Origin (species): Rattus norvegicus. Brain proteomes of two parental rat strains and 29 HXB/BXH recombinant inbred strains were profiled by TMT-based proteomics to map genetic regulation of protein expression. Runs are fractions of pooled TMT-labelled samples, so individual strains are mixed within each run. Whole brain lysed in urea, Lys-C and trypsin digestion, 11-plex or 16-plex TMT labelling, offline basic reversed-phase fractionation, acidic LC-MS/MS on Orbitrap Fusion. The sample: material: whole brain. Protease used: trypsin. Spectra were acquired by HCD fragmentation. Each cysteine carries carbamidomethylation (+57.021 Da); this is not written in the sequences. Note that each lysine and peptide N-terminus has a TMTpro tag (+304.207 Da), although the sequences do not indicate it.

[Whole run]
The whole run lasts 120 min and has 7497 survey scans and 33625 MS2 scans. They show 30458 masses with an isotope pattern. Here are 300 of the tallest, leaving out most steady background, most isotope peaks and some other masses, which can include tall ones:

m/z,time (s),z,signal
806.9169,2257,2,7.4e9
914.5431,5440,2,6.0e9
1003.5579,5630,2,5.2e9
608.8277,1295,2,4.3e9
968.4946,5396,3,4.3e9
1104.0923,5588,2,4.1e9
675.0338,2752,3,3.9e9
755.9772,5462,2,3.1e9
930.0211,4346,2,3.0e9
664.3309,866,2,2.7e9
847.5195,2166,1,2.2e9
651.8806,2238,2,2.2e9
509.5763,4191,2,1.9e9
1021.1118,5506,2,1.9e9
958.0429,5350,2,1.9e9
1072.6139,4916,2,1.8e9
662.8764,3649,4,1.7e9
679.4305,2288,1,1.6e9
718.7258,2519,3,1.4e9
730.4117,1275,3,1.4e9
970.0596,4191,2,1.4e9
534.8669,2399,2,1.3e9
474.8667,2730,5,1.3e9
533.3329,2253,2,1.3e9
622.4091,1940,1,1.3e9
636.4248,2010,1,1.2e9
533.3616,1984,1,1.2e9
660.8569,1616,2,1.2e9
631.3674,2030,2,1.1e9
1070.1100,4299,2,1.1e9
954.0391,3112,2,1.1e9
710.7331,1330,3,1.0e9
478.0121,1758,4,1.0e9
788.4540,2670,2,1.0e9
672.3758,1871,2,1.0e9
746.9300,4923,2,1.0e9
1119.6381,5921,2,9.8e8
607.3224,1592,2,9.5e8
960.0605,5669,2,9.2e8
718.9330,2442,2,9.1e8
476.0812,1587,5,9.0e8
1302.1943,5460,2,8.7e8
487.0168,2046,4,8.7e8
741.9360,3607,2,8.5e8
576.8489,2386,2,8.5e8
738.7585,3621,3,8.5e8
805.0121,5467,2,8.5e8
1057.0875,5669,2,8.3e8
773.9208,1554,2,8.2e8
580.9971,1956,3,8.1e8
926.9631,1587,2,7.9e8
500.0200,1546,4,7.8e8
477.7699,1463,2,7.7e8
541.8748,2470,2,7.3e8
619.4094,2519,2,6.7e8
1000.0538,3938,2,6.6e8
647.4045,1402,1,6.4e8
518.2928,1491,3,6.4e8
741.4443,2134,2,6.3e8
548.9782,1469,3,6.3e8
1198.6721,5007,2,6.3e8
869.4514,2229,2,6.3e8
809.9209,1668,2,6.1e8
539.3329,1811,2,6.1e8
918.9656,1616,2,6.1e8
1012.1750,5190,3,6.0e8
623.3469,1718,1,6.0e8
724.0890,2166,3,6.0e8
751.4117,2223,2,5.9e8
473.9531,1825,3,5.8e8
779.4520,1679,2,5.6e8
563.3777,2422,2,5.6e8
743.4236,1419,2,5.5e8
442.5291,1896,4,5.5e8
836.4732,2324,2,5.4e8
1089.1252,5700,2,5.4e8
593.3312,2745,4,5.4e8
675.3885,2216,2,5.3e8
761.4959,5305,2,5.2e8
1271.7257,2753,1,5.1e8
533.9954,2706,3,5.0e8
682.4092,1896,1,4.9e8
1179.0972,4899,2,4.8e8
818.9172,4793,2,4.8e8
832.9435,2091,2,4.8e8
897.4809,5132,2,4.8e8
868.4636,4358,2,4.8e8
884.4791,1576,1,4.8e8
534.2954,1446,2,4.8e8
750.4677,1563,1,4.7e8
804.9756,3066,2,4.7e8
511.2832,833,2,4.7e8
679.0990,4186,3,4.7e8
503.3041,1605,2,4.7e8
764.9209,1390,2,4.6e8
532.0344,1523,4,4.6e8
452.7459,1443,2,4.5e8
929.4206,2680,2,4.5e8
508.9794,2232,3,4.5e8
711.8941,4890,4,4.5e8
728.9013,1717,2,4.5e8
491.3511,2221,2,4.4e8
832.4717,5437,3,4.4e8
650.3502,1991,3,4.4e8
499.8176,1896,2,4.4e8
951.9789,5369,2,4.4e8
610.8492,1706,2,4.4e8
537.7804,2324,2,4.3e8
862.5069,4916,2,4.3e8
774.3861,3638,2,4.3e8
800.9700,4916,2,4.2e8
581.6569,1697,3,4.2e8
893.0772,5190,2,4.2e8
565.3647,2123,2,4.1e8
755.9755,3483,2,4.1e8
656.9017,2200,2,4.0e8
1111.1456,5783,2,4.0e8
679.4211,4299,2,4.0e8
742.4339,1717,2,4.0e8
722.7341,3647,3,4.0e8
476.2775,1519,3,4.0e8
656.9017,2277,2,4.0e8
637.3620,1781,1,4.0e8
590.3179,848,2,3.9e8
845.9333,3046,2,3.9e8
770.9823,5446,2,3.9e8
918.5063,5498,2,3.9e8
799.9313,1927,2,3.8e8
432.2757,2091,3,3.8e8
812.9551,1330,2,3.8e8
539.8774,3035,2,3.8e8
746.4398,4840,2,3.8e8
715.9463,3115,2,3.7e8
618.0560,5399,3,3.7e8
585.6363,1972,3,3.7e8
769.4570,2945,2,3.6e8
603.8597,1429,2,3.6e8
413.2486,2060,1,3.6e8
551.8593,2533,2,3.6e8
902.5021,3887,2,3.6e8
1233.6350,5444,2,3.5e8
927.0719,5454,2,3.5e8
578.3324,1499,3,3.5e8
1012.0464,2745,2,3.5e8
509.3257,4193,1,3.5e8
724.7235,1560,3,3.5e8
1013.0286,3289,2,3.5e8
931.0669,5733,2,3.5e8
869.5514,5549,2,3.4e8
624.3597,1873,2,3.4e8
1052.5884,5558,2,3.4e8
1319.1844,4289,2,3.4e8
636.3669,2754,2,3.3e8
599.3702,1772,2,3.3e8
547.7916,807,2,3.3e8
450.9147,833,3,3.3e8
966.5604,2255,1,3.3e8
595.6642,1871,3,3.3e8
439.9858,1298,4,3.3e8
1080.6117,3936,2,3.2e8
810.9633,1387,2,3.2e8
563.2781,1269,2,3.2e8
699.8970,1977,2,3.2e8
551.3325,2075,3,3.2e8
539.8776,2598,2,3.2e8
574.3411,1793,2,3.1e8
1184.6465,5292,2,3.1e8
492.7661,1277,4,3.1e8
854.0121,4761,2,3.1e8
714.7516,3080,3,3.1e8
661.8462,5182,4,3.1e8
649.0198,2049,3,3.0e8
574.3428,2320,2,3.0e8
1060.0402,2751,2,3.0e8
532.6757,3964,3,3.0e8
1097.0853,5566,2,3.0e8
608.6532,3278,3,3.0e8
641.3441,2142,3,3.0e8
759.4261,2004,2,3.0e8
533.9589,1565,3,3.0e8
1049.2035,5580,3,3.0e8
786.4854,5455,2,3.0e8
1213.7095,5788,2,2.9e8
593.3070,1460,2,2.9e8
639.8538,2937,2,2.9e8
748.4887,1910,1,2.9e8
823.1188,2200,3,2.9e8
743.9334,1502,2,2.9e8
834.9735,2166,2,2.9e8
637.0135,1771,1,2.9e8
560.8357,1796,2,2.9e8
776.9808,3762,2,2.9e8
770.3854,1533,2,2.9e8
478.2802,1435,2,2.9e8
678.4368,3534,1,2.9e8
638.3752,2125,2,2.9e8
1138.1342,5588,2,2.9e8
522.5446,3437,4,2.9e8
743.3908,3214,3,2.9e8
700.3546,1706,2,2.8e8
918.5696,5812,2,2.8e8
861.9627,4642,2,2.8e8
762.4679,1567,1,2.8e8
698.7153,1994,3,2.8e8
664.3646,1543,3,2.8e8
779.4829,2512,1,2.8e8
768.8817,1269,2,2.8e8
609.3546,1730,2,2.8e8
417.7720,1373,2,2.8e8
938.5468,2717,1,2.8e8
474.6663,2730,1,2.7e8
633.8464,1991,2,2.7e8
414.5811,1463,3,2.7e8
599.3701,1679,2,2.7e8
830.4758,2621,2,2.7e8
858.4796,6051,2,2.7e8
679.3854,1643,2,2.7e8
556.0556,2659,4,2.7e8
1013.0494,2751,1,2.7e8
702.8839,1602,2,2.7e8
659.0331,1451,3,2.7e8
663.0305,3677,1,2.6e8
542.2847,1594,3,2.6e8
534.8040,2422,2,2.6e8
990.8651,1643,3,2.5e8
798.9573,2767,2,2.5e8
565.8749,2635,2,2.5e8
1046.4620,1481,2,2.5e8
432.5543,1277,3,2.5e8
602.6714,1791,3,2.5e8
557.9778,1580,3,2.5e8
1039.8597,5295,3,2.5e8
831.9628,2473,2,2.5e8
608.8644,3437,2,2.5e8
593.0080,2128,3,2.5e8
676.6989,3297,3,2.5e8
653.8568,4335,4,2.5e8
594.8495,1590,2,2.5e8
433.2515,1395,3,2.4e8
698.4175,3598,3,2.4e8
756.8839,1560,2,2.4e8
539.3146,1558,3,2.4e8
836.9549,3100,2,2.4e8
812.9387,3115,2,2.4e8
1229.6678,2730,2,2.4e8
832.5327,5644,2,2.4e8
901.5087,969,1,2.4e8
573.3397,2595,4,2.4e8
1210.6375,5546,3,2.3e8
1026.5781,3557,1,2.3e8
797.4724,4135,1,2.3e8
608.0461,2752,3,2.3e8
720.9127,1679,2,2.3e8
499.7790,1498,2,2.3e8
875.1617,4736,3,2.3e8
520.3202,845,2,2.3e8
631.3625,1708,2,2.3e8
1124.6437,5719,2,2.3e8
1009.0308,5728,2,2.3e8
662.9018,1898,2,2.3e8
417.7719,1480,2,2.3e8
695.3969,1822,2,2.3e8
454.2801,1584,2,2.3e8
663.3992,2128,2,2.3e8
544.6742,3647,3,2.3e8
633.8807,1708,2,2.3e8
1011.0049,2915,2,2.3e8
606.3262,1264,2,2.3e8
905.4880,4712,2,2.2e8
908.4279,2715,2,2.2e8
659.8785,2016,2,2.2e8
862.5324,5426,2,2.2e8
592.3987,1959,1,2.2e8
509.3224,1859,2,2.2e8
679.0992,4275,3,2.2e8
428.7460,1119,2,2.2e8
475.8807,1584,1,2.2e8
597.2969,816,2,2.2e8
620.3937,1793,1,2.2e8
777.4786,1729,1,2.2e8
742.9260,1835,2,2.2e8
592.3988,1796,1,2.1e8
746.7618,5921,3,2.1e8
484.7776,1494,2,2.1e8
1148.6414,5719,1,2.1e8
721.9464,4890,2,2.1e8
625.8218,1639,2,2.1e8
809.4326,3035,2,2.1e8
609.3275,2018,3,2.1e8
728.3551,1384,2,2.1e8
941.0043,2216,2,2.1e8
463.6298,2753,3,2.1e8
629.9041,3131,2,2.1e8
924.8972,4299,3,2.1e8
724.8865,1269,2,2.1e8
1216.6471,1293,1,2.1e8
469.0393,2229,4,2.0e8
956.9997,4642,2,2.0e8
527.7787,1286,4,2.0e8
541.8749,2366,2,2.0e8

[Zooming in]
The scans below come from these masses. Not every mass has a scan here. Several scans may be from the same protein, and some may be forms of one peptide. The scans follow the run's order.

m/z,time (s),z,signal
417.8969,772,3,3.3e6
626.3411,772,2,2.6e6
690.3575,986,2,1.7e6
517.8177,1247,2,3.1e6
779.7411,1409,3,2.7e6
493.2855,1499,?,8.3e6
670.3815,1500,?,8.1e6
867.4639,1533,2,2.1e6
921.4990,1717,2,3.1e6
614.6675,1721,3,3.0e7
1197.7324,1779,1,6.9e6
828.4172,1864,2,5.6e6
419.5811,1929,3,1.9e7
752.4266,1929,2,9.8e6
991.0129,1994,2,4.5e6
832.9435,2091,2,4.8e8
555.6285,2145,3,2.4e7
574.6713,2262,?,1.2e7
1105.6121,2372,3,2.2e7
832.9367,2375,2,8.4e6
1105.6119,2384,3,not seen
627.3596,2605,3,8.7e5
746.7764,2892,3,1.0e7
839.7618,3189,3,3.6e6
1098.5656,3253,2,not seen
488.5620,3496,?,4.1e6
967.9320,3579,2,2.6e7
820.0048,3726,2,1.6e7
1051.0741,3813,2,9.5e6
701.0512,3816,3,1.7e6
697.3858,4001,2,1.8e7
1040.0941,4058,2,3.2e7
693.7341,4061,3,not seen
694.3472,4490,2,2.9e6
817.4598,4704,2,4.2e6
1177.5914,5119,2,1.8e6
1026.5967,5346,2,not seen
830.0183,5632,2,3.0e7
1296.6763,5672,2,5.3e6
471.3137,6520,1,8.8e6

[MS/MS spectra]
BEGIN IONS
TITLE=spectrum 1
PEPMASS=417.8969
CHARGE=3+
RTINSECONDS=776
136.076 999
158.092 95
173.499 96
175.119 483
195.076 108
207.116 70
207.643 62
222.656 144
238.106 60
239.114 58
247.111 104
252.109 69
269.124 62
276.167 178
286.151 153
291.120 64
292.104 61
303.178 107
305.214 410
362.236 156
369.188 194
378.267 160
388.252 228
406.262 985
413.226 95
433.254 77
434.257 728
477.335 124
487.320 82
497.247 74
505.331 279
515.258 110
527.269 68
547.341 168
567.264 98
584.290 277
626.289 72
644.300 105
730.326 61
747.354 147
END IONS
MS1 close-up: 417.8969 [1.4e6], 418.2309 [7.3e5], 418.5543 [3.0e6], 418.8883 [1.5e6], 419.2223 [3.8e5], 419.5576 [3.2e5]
Marked peaks: 136.076 Y immonium, 158.092 y1-NH3, 175.119 y1, 207.116 y3^2, 239.114 int HT, 252.109 int NH, 276.167 y2, 305.214 cleaved tag, 378.267 a1, 406.262 b1, 413.226 y3, 477.335 a2, 487.320 b2-H2O, 505.331 b2, 527.269 y4, 567.264 y5-NH3, 584.290 y5, 730.326 y6-NH3, 747.354 y6
Candidate peptides: {"TVYGNHTR": "99%"}

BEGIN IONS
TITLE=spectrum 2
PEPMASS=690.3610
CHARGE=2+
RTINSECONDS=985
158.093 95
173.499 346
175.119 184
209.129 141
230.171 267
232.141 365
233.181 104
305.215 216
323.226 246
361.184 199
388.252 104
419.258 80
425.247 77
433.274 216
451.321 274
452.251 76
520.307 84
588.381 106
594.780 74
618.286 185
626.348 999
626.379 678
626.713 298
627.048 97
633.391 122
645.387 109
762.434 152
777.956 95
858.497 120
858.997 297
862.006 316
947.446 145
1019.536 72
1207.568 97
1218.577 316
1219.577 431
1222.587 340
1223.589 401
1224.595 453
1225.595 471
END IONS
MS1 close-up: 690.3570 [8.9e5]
Marked peaks: 158.093 y1-NH3, 175.119 y1, 232.141 y2, 305.215 cleaved tag, 361.184 y3, 433.274 b1, 520.307 b2, 618.286 y5, 633.391 b3, 762.434 b4, 947.446 y8, 1019.536 b6
Candidate peptides: {"QSLEQEEGR": "90%"}

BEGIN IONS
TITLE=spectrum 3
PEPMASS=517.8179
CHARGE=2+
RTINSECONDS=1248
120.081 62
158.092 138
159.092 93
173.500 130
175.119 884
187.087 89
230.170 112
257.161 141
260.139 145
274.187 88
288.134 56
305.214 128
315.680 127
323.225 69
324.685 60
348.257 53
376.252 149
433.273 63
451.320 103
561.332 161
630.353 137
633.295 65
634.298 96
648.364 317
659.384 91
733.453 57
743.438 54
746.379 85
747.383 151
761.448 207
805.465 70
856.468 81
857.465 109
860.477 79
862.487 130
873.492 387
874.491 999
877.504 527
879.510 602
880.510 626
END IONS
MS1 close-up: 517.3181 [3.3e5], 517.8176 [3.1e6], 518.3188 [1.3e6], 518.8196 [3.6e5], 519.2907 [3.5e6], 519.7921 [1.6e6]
Marked peaks: 158.092 y1-NH3, 175.119 y1, 257.161 y2-NH3, 274.187 y2, 305.214 cleaved tag, 348.257 a1, 376.252 b1, 433.273 b2, 561.332 b3, 630.353 b4-H2O, 648.364 b4, 659.384 y6, 733.453 a5, 743.438 b5-H2O, 761.448 b5
Candidate peptides: {"AGQSLVR": "90%"}

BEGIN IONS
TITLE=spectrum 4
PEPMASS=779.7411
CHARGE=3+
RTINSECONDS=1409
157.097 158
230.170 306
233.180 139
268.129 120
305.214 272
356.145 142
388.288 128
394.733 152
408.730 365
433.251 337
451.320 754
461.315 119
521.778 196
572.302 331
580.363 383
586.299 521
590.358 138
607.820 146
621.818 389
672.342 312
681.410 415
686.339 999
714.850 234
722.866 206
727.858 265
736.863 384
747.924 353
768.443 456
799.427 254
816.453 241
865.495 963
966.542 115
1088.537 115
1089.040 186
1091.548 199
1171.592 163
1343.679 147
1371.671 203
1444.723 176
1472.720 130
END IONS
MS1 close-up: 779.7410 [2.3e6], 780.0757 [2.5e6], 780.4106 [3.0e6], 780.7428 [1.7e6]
Marked peaks: 305.214 cleaved tag, 356.145 int EPE, 408.730 b4^2, 433.251 y5^2, 451.320 y1, 461.315 b1, 521.778 b6^2, 580.363 y2, 586.299 b7^2, 590.358 b2, 621.818 b8^2, 681.410 y3, 686.339 b9^2, 727.858 b10-H2O^2, 736.863 b10^2, 768.443 y4, 799.427 b4-NH3, 816.453 b4, 865.495 y5, 966.542 y6, 1171.592 b7, 1343.679 a9, 1371.671 b9, 1444.723 a10, 1472.720 b10
Candidate peptides: {"REPEPEEAETPSTEK": "99%"}

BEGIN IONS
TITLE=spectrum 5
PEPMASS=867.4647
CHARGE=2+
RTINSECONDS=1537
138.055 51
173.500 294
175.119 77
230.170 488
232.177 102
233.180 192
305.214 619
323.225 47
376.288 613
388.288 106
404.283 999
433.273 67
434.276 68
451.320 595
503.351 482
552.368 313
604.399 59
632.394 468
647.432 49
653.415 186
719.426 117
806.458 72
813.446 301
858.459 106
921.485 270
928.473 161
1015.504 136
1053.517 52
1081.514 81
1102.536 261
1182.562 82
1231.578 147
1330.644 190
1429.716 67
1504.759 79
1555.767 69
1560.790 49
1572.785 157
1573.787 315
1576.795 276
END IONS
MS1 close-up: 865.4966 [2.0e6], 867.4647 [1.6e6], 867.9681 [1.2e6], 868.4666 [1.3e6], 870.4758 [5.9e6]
Marked peaks: 305.214 cleaved tag, 376.288 a1, 404.283 b1, 451.320 y1, 503.351 b2, 552.368 y2, 604.399 a3, 632.394 b3, 653.415 y3, 719.426 b4, 806.458 b5, 813.446 y4, 858.459 parent-H2O^2, 921.485 b6, 928.473 y5, 1015.504 y6, 1053.517 a7, 1081.514 b7, 1102.536 y7, 1182.562 b8, 1231.578 y8, 1330.644 y9
Candidate peptides: {"VVESSDCTTK": "99%"}

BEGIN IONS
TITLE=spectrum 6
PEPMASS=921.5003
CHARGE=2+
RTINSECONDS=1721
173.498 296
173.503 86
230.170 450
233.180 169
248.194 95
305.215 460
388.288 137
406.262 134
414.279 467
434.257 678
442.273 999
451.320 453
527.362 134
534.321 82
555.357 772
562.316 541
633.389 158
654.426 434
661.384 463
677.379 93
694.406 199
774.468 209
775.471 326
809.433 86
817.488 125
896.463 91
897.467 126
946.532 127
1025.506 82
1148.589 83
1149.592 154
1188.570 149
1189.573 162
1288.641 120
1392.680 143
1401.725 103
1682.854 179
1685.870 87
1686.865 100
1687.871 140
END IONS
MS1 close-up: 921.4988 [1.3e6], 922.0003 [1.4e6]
Marked peaks: 305.215 cleaved tag, 414.279 a1, 442.273 b1, 451.320 y1, 527.362 a2, 555.357 b2, 654.426 b3, 677.379 y3-NH3, 694.406 y3, 809.433 y4, 817.488 b4, 896.463 y5, 946.532 b5, 1025.506 y6, 1148.589 b7, 1188.570 y7, 1189.573 y7 13C
Candidate peptides: {"HLVYESDQDK": "99%"}

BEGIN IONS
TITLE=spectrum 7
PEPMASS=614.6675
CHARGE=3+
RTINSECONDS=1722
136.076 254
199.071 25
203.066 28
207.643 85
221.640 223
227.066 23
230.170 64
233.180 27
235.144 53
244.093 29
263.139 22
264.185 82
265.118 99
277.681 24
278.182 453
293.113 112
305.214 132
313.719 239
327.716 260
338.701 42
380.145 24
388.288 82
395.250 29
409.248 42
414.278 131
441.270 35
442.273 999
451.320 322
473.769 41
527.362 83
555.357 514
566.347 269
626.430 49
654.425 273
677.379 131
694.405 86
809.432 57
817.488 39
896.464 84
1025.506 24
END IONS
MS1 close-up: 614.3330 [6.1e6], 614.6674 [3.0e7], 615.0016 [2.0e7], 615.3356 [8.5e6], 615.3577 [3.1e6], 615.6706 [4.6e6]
Same neutral mass as scan 6, in a different charge state and at about the same time. Shared peaks include scan 6's b2, b3, b4, y1, y3, y4, y5 and y6.
Marked peaks: 136.076 Y immonium, 203.066 int SD, 221.640 b1^2, 235.144 int VY-CO, 244.093 int DQ, 263.139 int VY, 265.118 int YE-CO, 278.182 b2^2, 293.113 int YE, 305.214 cleaved tag, 327.716 b3^2, 338.701 y3-H2O^2, 380.145 int YES, 409.248 b4^2, 414.278 a1, 442.273 b1, 451.320 y1, 473.769 b5^2, 527.362 a2, 555.357 b2, 566.347 y2, 626.430 a3, 654.425 b3, 677.379 y3-NH3, 694.405 y3, 809.432 y4, 817.488 b4, 896.464 y5, 1025.506 y6
Candidate peptides: {"HLVYESDQDK": "99%"}

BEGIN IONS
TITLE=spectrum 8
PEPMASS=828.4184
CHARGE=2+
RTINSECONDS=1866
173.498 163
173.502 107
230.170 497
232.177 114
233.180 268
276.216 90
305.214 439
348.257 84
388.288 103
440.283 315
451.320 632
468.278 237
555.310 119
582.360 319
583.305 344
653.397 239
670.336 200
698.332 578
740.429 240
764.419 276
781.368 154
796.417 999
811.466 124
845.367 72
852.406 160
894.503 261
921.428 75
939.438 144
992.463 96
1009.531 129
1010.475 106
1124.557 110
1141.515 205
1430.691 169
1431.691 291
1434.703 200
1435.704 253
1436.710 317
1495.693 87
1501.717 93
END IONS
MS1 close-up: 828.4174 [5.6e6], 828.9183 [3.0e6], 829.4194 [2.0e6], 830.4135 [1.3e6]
Marked peaks: 305.214 cleaved tag, 440.283 a1, 451.320 y1, 468.278 b1, 555.310 a2, 582.360 y2, 583.305 b2, 653.397 y3, 670.336 a3, 698.332 b3, 740.429 y4, 781.368 b4-CH4SO, 796.417 parent-CH4SO^2, 811.466 y5, 845.367 b4, 852.406 b5-CH4SO, 894.503 y6-CH4SO, 939.438 b6-CH4SO, 1009.531 y7-CH4SO, 1010.475 b7-CH4SO, 1124.557 y8-CH4SO, 1141.515 b8-CH4SO
Candidate peptides: {"YDDM(ox)ASAMK": "99%"}

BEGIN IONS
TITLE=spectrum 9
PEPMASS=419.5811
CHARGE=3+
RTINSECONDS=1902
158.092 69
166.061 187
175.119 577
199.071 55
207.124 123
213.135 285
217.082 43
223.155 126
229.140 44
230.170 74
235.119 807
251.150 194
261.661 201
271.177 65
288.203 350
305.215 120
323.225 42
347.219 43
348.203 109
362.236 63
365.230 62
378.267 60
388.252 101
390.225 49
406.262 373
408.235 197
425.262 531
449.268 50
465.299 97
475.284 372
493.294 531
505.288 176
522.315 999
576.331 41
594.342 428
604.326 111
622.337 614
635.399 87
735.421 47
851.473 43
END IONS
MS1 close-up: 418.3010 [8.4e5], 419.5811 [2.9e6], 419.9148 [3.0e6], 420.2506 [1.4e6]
Marked peaks: 158.092 y1-NH3, 175.119 y1, 199.071 int SE-H2O, 207.124 int PH-CO, 213.135 y3^2, 217.082 int SE, 223.155 int HL-CO, 235.119 int PH, 251.150 int HL, 261.661 y4^2, 271.177 y2-NH3, 288.203 y2, 305.215 cleaved tag, 348.203 int LPH, 378.267 a1, 406.262 b1, 408.235 y3-NH3, 425.262 y3, 465.299 a2, 475.284 b2-H2O, 493.294 b2, 505.288 y4-NH3, 522.315 y4, 594.342 a3, 604.326 b3-H2O, 622.337 b3, 635.399 y5, 735.421 b4, 851.473 y7
Candidate peptides: {"TSELPHLR": "99%"}

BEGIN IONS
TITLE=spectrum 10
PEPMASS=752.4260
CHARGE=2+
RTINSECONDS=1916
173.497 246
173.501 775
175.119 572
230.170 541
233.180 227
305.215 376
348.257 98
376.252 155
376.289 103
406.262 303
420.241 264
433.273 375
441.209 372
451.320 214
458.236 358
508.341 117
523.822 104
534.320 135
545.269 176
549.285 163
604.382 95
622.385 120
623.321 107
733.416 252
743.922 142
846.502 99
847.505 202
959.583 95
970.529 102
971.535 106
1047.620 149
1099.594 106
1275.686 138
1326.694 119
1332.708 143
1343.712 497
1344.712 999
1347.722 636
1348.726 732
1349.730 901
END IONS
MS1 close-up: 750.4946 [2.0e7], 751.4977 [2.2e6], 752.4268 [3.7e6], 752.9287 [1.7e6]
Marked peaks: 175.119 y1, 305.215 cleaved tag, 406.262 b1, 441.209 y4-NH3, 458.236 y4, 534.320 b2, 545.269 y5, 733.416 b4, 846.502 b5, 959.583 b6, 970.529 y9, 971.535 y9 13C
Candidate peptides: {"TQAQLLSPGER": "99%"}

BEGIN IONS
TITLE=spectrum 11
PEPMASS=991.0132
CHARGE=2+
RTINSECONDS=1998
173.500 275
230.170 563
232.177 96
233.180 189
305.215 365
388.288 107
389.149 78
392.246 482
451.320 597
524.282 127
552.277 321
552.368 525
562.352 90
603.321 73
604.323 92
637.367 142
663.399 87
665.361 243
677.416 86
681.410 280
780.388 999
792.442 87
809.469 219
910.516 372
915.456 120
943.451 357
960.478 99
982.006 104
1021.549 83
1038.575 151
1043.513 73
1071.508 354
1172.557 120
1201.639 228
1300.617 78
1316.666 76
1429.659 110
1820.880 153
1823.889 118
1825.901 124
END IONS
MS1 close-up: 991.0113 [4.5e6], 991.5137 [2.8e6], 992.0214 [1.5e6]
Marked peaks: 305.215 cleaved tag, 389.149 int CLD, 392.246 b1, 451.320 y1, 524.282 a2, 552.277 b2, 552.368 y2, 637.367 a3, 663.399 y3-H2O, 665.361 b3, 681.410 y3, 780.388 b4, 792.442 y4-NH3, 809.469 y4, 910.516 y5, 915.456 a5, 943.451 b5, 982.006 parent-H2O^2, 1021.549 y6-NH3, 1038.575 y6, 1043.513 a6, 1071.508 b6, 1172.557 b7, 1201.639 y7, 1300.617 b8, 1316.666 y8, 1429.659 b9
Candidate peptides: {"SCLDYQTQETK": "99%"}

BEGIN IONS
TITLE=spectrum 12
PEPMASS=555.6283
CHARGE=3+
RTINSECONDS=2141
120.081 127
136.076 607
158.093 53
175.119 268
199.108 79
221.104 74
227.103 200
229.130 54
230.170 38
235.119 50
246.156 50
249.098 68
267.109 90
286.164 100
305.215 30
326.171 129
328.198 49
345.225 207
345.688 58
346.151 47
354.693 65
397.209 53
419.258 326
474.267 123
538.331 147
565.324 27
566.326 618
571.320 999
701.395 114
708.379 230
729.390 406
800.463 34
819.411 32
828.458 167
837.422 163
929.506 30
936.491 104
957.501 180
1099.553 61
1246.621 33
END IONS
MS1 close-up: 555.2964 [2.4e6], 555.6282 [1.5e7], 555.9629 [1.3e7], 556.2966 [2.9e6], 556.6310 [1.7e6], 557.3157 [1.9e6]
Marked peaks: 120.081 F immonium, 136.076 Y immonium, 158.093 y1-NH3, 175.119 y1, 199.108 int PE-CO, 227.103 int PE, 229.130 y2-NH3, 235.119 int HP, 246.156 y2, 249.098 int EH-H2O, 267.109 int EH, 286.164 y5^2, 305.215 cleaved tag, 326.171 int PEV, 328.198 y3-NH3, 345.225 y3, 345.688 y6-H2O^2, 354.693 y6^2, 397.209 int PEVA, 419.258 b1, 474.267 y4, 538.331 a2, 566.326 b2, 571.320 y5, 701.395 a3, 708.379 y6, 729.390 b3, 800.463 a4, 819.411 y7-H2O, 828.458 b4, 837.422 y7, 929.506 a5, 936.491 y8, 957.501 b5, 1099.553 y9, 1246.621 y10
Candidate peptides: {"NFYVEHPEVAR": "99%"}

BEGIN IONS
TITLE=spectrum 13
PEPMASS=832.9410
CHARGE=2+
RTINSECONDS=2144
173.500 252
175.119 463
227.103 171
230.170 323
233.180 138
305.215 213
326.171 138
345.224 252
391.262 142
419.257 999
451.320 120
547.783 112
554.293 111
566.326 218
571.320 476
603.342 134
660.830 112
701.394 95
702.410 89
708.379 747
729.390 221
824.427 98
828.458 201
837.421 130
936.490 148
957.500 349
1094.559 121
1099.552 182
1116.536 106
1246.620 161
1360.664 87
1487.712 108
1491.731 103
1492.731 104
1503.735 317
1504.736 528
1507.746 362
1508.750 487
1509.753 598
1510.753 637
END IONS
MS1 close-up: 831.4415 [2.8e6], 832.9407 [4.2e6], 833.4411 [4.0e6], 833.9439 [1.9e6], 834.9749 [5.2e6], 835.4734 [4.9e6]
The same neutral mass as scan 12, in a different charge state and at about the same time. The peaks in common include scan 12's y1, y3, y5, y6, y7, y8, y9 and y10.
Marked peaks: 175.119 y1, 227.103 int PE, 305.215 cleaved tag, 326.171 int PEV, 345.224 y3, 391.262 a1, 419.257 b1, 547.783 b6^2, 554.293 y5-NH3, 566.326 b2, 571.320 y5, 660.830 b8^2, 701.394 a3, 708.379 y6, 729.390 b3, 824.427 parent-NH3^2, 828.458 b4, 837.421 y7, 936.490 y8, 957.500 b5, 1094.559 b6, 1099.552 y9, 1246.620 y10
Candidate peptides: {"NFYVEHPEVAR": "99%"}

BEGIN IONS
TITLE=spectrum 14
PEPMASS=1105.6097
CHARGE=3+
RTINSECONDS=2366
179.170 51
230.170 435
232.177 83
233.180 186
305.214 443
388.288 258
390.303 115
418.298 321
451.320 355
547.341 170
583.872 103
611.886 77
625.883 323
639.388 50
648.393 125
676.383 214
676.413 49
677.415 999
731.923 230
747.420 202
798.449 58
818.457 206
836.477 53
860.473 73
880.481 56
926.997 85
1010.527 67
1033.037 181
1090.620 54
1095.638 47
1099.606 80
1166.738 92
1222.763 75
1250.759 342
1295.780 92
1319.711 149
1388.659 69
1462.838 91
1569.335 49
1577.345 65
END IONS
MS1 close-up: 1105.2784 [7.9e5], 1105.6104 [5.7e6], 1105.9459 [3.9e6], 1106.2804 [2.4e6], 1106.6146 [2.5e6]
Marked peaks: 305.214 cleaved tag, 390.303 a1, 418.298 b1, 451.320 y1, 547.341 b2, 583.872 y5^2, 625.883 b6^2, 639.388 y6-H2O^2, 648.393 y6^2, 676.383 b3, 677.415 y3, 731.923 b8^2, 747.420 b4, 798.449 y9^2, 818.457 b5, 860.473 b10^2, 880.481 y16^3, 926.997 y11^2, 1010.527 b13^2, 1033.037 y13^2, 1099.606 parent-H2O^3, 1166.738 y5, 1222.763 a6, 1250.759 b6, 1295.780 y6, 1319.711 b16^2, 1462.838 b8
Candidate peptides: {"LEEAAKPDEQGQDEGKPEK": "99%"}

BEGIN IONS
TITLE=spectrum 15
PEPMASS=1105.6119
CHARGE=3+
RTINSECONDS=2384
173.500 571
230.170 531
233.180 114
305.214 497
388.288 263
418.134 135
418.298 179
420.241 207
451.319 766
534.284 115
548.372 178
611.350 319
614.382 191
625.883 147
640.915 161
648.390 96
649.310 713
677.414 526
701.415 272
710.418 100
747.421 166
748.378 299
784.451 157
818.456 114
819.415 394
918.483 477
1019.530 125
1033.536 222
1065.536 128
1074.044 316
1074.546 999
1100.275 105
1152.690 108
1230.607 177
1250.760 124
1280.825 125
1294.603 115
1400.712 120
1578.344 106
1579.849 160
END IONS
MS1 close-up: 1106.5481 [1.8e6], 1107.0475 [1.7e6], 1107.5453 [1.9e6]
The same precursor as scan 14 and at about the same time. The peaks in common include that scan's b1, b4, b5, b6, b6^2, y1, y3 and y6^2.
Marked peaks: 305.214 cleaved tag, 418.298 b1, 451.319 y1, 625.883 b6^2, 648.390 y6^2, 677.414 y3, 747.421 b4, 818.456 b5, 918.483 y11-NH3^2, 1250.760 b6
Candidate peptides: {"LEEAAKPDEQGQDEGKPEK": "90%"}

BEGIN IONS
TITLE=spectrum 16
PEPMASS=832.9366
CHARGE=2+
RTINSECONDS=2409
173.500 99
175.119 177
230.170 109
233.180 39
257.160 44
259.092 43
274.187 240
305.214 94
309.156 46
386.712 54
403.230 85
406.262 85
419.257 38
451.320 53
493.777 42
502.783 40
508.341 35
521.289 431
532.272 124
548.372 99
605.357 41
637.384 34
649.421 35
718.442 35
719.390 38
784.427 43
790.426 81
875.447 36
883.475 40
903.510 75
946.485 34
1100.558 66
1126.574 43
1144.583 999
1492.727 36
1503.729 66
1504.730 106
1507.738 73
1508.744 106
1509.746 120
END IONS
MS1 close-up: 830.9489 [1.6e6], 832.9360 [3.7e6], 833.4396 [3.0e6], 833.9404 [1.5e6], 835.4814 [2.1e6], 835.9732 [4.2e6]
Marked peaks: 175.119 y1, 257.160 y2-NH3, 259.092 int EE, 274.187 y2, 305.214 cleaved tag, 403.230 y3, 406.262 b1, 521.289 b2, 532.272 y4, 719.390 b4, 790.426 b5, 875.447 y7, 903.510 b6, 946.485 y8, 1126.574 y10-H2O, 1144.583 y10
Candidate peptides: {"TDPTALTEEEVR": "99%"}

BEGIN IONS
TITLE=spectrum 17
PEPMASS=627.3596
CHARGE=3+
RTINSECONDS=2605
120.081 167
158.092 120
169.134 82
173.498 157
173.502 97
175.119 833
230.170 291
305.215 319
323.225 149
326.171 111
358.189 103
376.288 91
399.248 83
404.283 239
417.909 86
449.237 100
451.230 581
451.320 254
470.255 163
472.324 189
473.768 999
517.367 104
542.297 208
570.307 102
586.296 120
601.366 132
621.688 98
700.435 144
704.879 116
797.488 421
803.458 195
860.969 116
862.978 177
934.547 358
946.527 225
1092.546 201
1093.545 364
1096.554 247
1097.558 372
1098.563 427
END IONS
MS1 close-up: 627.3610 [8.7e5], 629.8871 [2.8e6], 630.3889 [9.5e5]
Marked peaks: 158.092 y1-NH3, 175.119 y1, 305.215 cleaved tag, 326.171 int PVE, 399.248 y7^2, 472.324 y4, 473.768 b6^2, 542.297 b7^2, 601.366 y5, 621.688 parent-NH3^3, 700.435 y6, 704.879 b10^2, 797.488 y7, 934.547 y8, 946.527 b6
Candidate peptides: {"RLEAGDHPVELLAR": "90%"}

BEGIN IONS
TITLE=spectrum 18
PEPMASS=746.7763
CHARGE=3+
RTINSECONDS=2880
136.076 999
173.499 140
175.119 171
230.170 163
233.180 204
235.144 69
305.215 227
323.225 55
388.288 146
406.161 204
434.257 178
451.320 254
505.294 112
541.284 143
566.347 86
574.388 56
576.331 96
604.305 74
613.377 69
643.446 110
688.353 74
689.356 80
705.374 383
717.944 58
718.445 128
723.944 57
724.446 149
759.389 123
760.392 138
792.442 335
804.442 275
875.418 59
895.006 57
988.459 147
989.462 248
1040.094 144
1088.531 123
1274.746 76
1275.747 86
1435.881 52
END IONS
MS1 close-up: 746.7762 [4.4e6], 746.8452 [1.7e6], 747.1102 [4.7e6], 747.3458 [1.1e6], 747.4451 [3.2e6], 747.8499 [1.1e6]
Marked peaks: 305.215 cleaved tag, 434.257 b1, 451.320 y1, 505.294 b2, 566.347 y2, 576.331 b3, 643.446 int PIK, 705.374 b4, 717.944 y7^2, 723.944 b8^2, 792.442 y4, 804.442 b5
Candidate peptides: {"EAAEVPIKPEDK": "99%"}

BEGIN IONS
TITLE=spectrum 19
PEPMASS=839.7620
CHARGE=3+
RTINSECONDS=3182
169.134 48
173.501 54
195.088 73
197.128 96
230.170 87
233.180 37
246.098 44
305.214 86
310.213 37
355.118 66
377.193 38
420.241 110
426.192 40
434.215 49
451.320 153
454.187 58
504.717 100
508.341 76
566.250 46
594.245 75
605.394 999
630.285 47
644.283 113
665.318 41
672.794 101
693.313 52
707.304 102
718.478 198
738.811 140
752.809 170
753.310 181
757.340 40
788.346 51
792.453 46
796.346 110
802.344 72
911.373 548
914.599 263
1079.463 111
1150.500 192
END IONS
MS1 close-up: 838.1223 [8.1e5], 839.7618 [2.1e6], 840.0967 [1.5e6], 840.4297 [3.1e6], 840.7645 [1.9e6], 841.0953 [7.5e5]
Marked peaks: 169.134 int VP-CO, 195.088 int HG, 197.128 int VP, 305.214 cleaved tag, 310.213 int PVL, 355.118 int HGC, 377.193 int PAAH, 420.241 b1, 434.215 int PAAHG, 451.320 y1, 454.187 int HGCV, 508.341 y2, 594.245 int PAAHGC, 605.394 y3, 644.283 b9^2, 672.794 b10^2, 718.478 y4, 752.809 b11^2, 753.310 b11^2 13C, 796.346 b4, 802.344 b12^2, 911.373 b5, 914.599 y6, 1079.463 b7, 1150.500 b8
Candidate peptides: {"DCTDDPAAHGCVPVLPGK": "99%"}

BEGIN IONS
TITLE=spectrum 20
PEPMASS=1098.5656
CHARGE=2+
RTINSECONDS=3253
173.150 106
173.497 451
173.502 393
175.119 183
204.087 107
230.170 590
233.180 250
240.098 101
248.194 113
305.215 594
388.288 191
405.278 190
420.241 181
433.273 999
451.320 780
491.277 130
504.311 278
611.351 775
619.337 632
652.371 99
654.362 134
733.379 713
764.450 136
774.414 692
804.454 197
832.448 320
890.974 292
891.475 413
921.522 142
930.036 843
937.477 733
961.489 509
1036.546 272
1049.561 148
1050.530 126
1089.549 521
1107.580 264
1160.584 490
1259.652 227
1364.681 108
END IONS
Marked peaks: 305.215 cleaved tag, 405.278 a1, 433.273 b1, 451.320 y1, 504.311 b2, 611.351 y2, 619.337 b3, 733.379 b4, 774.414 y3, 804.454 a5, 832.448 b5, 937.477 y4, 961.489 b6, 1036.546 y5, 1089.549 b7, 1107.580 y6, 1160.584 b8, 1259.652 b9, 1364.681 y8
Candidate peptides: {"QADNVEQAVYYCK": "99%"}

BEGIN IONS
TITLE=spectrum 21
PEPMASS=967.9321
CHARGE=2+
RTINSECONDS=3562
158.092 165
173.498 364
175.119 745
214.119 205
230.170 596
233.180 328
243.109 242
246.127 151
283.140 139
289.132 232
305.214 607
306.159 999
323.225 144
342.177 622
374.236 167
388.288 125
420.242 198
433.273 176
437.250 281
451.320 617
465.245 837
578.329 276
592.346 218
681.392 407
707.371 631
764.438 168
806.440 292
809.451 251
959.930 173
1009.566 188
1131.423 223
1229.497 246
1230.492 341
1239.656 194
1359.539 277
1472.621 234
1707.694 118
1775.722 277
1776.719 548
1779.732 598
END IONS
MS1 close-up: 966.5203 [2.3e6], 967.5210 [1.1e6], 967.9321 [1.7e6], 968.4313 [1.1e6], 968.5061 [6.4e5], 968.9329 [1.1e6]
Marked peaks: 158.092 y1-NH3, 175.119 y1, 289.132 y2-NH3, 305.214 cleaved tag, 306.159 y2, 437.250 a1, 465.245 b1, 578.329 b2, 707.371 b3, 806.440 b4
Candidate peptides: {"CIEVCCGSVMEMR": "99%"}

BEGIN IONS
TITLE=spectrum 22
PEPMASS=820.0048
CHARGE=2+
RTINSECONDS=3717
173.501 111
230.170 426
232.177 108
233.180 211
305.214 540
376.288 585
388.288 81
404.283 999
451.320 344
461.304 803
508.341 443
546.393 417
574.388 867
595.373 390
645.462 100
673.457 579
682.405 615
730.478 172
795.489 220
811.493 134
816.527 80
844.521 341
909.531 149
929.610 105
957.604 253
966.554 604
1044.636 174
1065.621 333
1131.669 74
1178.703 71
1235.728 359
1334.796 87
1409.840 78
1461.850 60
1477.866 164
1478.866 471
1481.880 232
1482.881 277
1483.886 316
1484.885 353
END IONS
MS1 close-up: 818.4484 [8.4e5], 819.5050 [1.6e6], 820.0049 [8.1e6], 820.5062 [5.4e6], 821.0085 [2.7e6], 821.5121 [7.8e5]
Marked peaks: 305.214 cleaved tag, 376.288 a1, 404.283 b1, 451.320 y1, 461.304 b2, 508.341 y2, 546.393 a3, 574.388 b3, 595.373 y3, 645.462 a4, 673.457 b4, 682.405 y4, 730.478 b5, 795.489 y5, 811.493 parent-NH3^2, 816.527 a6, 844.521 b6, 909.531 y6, 929.610 a7, 957.604 b7, 966.554 y7, 1044.636 b8, 1065.621 y8, 1131.669 b9, 1178.703 y9, 1235.728 y10
Candidate peptides: {"VGIVGNLSSGK": "99%"}

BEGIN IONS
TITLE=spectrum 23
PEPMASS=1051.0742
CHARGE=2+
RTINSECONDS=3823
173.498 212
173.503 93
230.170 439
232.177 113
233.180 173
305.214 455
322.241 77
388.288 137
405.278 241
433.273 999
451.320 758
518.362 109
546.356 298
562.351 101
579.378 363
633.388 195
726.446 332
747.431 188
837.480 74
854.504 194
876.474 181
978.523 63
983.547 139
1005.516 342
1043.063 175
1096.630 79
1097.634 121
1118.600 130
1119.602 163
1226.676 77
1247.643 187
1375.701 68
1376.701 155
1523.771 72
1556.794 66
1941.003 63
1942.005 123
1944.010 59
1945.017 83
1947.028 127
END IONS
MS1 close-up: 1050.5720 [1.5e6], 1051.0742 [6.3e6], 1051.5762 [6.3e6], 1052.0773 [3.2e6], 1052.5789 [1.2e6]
Marked peaks: 305.214 cleaved tag, 405.278 a1, 433.273 b1, 451.320 y1, 518.362 a2, 546.356 b2, 562.351 y2-NH3, 579.378 y2, 633.388 b3, 726.446 y3, 747.431 b4, 837.480 y4-NH3, 854.504 y4, 876.474 b5, 983.547 y5, 1005.516 b6, 1096.630 y6, 1118.600 b7, 1119.602 b7 13C, 1247.643 b8, 1375.701 b9
Candidate peptides: {"QLSNEELEQFQK": "99%"}

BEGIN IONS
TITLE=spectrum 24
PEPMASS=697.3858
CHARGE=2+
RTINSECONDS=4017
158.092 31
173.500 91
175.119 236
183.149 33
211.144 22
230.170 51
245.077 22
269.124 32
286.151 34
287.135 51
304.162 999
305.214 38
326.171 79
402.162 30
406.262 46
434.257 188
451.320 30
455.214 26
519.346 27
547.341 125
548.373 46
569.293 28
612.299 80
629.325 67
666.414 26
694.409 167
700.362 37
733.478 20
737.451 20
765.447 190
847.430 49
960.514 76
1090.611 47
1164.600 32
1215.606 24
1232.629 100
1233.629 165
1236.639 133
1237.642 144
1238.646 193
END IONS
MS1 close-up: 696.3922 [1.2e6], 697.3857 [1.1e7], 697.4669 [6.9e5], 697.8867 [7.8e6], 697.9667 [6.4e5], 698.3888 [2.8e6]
Marked peaks: 158.092 y1-NH3, 175.119 y1, 183.149 int PL-CO, 211.144 int PL, 245.077 int DE, 286.151 y2-H2O, 287.135 y2-NH3, 304.162 y2, 305.214 cleaved tag, 326.171 int PLD, 402.162 y3-NH3, 406.262 a1, 434.257 b1, 455.214 int PLDE, 519.346 a2, 547.341 b2, 612.299 y5-NH3, 629.325 y5, 666.414 a3, 694.409 b3, 700.362 y6, 737.451 a4, 765.447 b4, 847.430 y7, 960.514 y8, 1090.611 b7
Candidate peptides: {"EIFAPLDER": "99%"}

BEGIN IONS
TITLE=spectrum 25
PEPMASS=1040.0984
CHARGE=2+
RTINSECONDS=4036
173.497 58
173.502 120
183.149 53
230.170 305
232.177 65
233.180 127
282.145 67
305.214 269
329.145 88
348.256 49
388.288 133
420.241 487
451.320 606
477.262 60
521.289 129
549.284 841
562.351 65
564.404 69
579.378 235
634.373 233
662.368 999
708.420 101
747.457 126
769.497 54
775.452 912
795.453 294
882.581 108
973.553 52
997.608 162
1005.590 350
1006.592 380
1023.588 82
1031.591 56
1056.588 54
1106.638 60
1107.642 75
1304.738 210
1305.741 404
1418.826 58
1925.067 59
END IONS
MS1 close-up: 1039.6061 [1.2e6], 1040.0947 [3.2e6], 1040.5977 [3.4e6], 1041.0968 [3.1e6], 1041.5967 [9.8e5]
Marked peaks: 305.214 cleaved tag, 420.241 b1, 451.320 y1, 521.289 a2, 549.284 b2, 562.351 y2-NH3, 579.378 y2, 634.373 a3, 662.368 b3, 708.420 y3, 747.457 a4, 775.452 b4, 795.453 y4, 973.553 b6, 1005.590 y6, 1006.592 y6 13C, 1031.591 parent-NH3^2, 1056.588 b7-H2O, 1106.638 y7, 1107.642 y7 13C, 1304.738 y9
Candidate peptides: {"DEILPTTPISEQK": "99%"}

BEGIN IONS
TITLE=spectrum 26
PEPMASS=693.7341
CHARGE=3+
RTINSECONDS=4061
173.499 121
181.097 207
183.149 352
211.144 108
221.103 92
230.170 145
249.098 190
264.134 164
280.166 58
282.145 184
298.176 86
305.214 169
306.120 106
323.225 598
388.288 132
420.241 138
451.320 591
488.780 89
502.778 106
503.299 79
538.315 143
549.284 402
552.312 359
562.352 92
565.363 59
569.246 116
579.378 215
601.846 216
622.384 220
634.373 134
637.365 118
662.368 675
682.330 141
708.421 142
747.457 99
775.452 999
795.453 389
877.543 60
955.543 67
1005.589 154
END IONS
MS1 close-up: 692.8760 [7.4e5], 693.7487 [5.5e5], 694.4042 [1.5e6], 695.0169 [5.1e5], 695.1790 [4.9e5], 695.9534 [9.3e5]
The same neutral mass as scan 25, at another charge and at about the same time. Recurring here: scan 25's b2, b3, b4, y1, y2, y3, y4 and y6.
Marked peaks: 183.149 int LP-CO, 211.144 int LP, 280.166 int PIS-H2O, 298.176 int PIS, 305.214 cleaved tag, 420.241 b1, 451.320 y1, 503.299 y6^2, 549.284 b2, 562.352 y2-NH3, 579.378 y2, 634.373 a3, 662.368 b3, 708.421 y3, 747.457 a4, 775.452 b4, 795.453 y4, 955.543 b6-H2O, 1005.589 y6
Candidate peptides: {"DEILPTTPISEQK": "99%"}

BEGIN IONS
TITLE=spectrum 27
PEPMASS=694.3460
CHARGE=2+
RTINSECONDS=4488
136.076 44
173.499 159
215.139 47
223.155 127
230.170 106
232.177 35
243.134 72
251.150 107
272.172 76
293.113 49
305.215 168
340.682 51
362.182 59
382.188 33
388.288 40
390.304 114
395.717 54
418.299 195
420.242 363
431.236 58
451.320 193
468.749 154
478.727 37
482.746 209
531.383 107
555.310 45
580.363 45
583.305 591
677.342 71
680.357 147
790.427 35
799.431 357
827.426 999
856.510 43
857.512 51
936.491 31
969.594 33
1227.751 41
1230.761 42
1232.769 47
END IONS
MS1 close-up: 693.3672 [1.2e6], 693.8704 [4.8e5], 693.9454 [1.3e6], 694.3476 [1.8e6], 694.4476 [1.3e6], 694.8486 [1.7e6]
Marked peaks: 136.076 Y immonium, 215.139 int IE-CO, 223.155 int HI-CO, 243.134 int IE, 251.150 int HI, 293.113 y2-H2O, 305.215 cleaved tag, 382.188 int PFH, 420.242 b1, 482.746 b5^2, 555.310 a2, 583.305 b2, 680.357 b3, 799.431 a4, 827.426 b4
Candidate peptides: {"DYPFHIEY": "90%"}

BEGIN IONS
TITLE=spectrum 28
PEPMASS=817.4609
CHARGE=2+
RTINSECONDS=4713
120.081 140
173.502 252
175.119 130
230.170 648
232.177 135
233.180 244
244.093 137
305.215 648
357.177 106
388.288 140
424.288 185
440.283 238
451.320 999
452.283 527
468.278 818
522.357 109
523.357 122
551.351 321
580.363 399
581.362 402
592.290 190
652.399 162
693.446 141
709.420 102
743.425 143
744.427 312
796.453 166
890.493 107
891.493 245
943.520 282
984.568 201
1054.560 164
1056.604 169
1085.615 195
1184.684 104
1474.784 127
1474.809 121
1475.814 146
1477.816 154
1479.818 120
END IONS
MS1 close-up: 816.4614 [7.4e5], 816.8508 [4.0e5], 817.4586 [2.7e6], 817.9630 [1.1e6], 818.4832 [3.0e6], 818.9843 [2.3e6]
Marked peaks: 120.081 F immonium, 305.215 cleaved tag, 440.283 a1, 451.320 y1, 468.278 b1, 580.363 y2, 581.362 b2, 743.425 y3, 744.427 b3, 890.493 y4, 891.493 b4, 1054.560 b5
Candidate peptides: {"YIYFYEK": "95%"}

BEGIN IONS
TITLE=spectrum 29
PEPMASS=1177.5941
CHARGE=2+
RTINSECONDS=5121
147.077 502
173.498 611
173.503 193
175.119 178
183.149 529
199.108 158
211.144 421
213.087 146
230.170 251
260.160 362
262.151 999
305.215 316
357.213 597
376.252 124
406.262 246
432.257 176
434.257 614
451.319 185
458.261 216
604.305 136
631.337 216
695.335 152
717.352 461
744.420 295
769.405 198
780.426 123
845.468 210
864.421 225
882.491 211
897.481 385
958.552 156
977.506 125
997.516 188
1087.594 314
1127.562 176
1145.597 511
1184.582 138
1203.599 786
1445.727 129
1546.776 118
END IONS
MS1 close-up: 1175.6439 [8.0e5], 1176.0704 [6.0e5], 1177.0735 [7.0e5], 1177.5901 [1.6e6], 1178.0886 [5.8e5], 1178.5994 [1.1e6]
Marked peaks: 175.119 y1, 262.151 y2, 305.215 cleaved tag, 406.262 a1, 434.257 b1, 631.337 b3-CH4SO, 695.335 b3, 717.352 y7, 744.420 b4-CH4SO, 845.468 b5-CH4SO, 864.421 y8, 958.552 b6-CH4SO, 977.506 y9, 1087.594 b7-CH4SO, 1145.597 parent-CH4SO^2, 1203.599 y11, 1445.727 y13, 1546.776 y14
Candidate peptides: {"EM(ox)NLTLEPEIFPAATDSR": "99%"}

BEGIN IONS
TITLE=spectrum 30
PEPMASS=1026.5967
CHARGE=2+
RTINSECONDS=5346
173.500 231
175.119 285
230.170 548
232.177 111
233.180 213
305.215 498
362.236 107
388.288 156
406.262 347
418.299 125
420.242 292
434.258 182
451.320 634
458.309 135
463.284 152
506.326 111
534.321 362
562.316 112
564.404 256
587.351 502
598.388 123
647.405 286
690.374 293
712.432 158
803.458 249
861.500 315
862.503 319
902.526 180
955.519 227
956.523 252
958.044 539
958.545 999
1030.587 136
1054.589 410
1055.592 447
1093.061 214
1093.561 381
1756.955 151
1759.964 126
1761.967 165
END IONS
Marked peaks: 305.215 cleaved tag, 406.262 a1, 434.258 b1, 451.320 y1, 534.321 a2, 562.316 b2, 564.404 y2, 690.374 b3, 803.458 b4, 902.526 b5, 1030.587 b6
Candidate peptides: {"EQQLVQLETDLK": "99%"}

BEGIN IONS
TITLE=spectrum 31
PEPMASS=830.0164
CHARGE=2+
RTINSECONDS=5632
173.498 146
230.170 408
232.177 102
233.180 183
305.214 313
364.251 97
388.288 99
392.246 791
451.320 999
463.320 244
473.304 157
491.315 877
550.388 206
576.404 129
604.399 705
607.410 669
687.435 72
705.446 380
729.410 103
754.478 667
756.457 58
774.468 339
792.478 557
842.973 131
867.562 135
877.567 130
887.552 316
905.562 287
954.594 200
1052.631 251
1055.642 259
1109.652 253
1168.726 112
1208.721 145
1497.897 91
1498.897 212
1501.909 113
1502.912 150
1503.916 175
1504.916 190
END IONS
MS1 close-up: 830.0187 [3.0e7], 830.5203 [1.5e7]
Marked peaks: 305.214 cleaved tag, 364.251 a1, 392.246 b1, 451.320 y1, 463.320 a2, 473.304 b2-H2O, 491.315 b2, 550.388 y2, 576.404 a3, 604.399 b3, 607.410 y3, 687.435 b4-H2O, 705.446 b4, 754.478 y4, 774.468 b5-H2O, 792.478 b5, 867.562 y5, 877.567 a6, 887.552 b6-H2O, 905.562 b6, 954.594 y6, 1052.631 b7, 1055.642 y7, 1109.652 b8, 1168.726 y8, 1208.721 b9
Candidate peptides: {"SVITSIFGVK": "99%"}

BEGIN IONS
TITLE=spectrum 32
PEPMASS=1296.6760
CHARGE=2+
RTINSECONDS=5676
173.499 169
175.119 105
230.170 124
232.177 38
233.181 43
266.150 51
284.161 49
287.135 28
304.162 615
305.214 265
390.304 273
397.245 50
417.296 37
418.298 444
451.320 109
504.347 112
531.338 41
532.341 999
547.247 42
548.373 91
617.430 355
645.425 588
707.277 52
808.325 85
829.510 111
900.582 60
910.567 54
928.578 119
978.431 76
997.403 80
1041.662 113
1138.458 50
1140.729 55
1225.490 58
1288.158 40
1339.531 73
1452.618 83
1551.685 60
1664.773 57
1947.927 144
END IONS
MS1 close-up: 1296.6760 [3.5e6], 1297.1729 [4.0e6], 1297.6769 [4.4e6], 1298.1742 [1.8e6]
Marked peaks: 175.119 y1, 266.150 int PSV-H2O, 284.161 int PSV, 287.135 y2-NH3, 304.162 y2, 305.214 cleaved tag, 390.304 a1, 397.245 int LPSV, 418.298 b1, 504.347 a2, 532.341 b2, 547.247 y5, 617.430 a3, 645.425 b3, 707.277 y6, 808.325 y7, 829.510 b5, 900.582 a6, 910.567 b6-H2O, 928.578 b6, 978.431 y9, 1041.662 b7, 1138.458 y10, 1140.729 b8, 1225.490 y11, 1288.158 parent-NH3^2, 1339.531 y12, 1452.618 y13, 1551.685 y14, 1664.773 y15, 1947.927 y18
Candidate peptides: {"LNLPSVLVLNSCGITCAGDER": "99%"}

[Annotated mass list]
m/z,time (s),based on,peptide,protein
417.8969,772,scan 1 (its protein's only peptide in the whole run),TVYGNHTR,Acss2 (rests on one peptide)
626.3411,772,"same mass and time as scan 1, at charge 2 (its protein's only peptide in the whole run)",TVYGNHTR,Acss2 (rests on one peptide)
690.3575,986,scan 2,QSLEQEEGR,Acin1
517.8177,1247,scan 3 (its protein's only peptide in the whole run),AGQSLVR,Entpd2 (rests on one peptide)
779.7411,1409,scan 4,REPEPEEAETPSTEK,Dcps
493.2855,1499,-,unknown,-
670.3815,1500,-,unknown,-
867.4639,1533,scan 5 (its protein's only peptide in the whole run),VVESSDCTTK,Klkb1 (rests on one peptide)
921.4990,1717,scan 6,HLVYESDQDK,Calu
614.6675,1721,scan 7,HLVYESDQDK,Calu
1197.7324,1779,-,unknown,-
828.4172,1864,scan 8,YDDM(ox)ASAMK,Ywhah
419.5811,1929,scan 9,TSELPHLR,Myo5a
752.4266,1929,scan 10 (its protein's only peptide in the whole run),TQAQLLSPGER,Ddi2 (rests on one peptide)
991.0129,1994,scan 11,SCLDYQTQETK,Akap10
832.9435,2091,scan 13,NFYVEHPEVAR,Ddx17
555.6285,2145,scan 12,NFYVEHPEVAR,Ddx17
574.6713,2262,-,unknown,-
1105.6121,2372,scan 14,LEEAAKPDEQGQDEGKPEK,Tceal6
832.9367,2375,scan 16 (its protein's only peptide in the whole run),TDPTALTEEEVR,Mthfd1l (rests on one peptide)
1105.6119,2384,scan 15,LEEAAKPDEQGQDEGKPEK,Tceal6
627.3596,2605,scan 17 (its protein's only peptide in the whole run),RLEAGDHPVELLAR,Sparc (rests on one peptide)
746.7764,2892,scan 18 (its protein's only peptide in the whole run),EAAEVPIKPEDK,Slc39a10 (rests on one peptide)
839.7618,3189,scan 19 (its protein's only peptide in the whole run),DCTDDPAAHGCVPVLPGK,Tacc1 (rests on one peptide)
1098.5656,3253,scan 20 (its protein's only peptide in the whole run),QADNVEQAVYYCK,Adnp (rests on one peptide)
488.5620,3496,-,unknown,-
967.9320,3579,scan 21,CIEVCCGSVMEMR,Atp1a1
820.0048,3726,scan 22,VGIVGNLSSGK,Agap3
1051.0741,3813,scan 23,QLSNEELEQFQK,Iars1
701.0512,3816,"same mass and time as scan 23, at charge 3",QLSNEELEQFQK,Iars1
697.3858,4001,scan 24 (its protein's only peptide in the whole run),EIFAPLDER,Stxbp6 (rests on one peptide)
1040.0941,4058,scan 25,DEILPTTPISEQK,Rps3
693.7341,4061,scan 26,DEILPTTPISEQK,Rps3
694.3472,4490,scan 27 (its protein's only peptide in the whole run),DYPFHIEY,Akr1e2 (rests on one peptide)
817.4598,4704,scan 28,YIYFYEK,Vps35
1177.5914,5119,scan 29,EM(ox)NLTLEPEIFPAATDSR,Acy1a
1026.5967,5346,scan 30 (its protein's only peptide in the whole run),EQQLVQLETDLK,Rufy2 (rests on one peptide)
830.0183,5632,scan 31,SVITSIFGVK,Iars1
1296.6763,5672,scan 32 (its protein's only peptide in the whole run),LNLPSVLVLNSCGITCAGDER,Tbcel (rests on one peptide)
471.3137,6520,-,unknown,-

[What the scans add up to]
- Scans 23 and 31: 2 peptides of Isoleucine--tRNA ligase, cytoplasmic (Iars1, F1LS86). These scans cover residues 918-929 and 1116-1125 of its 1262 residues.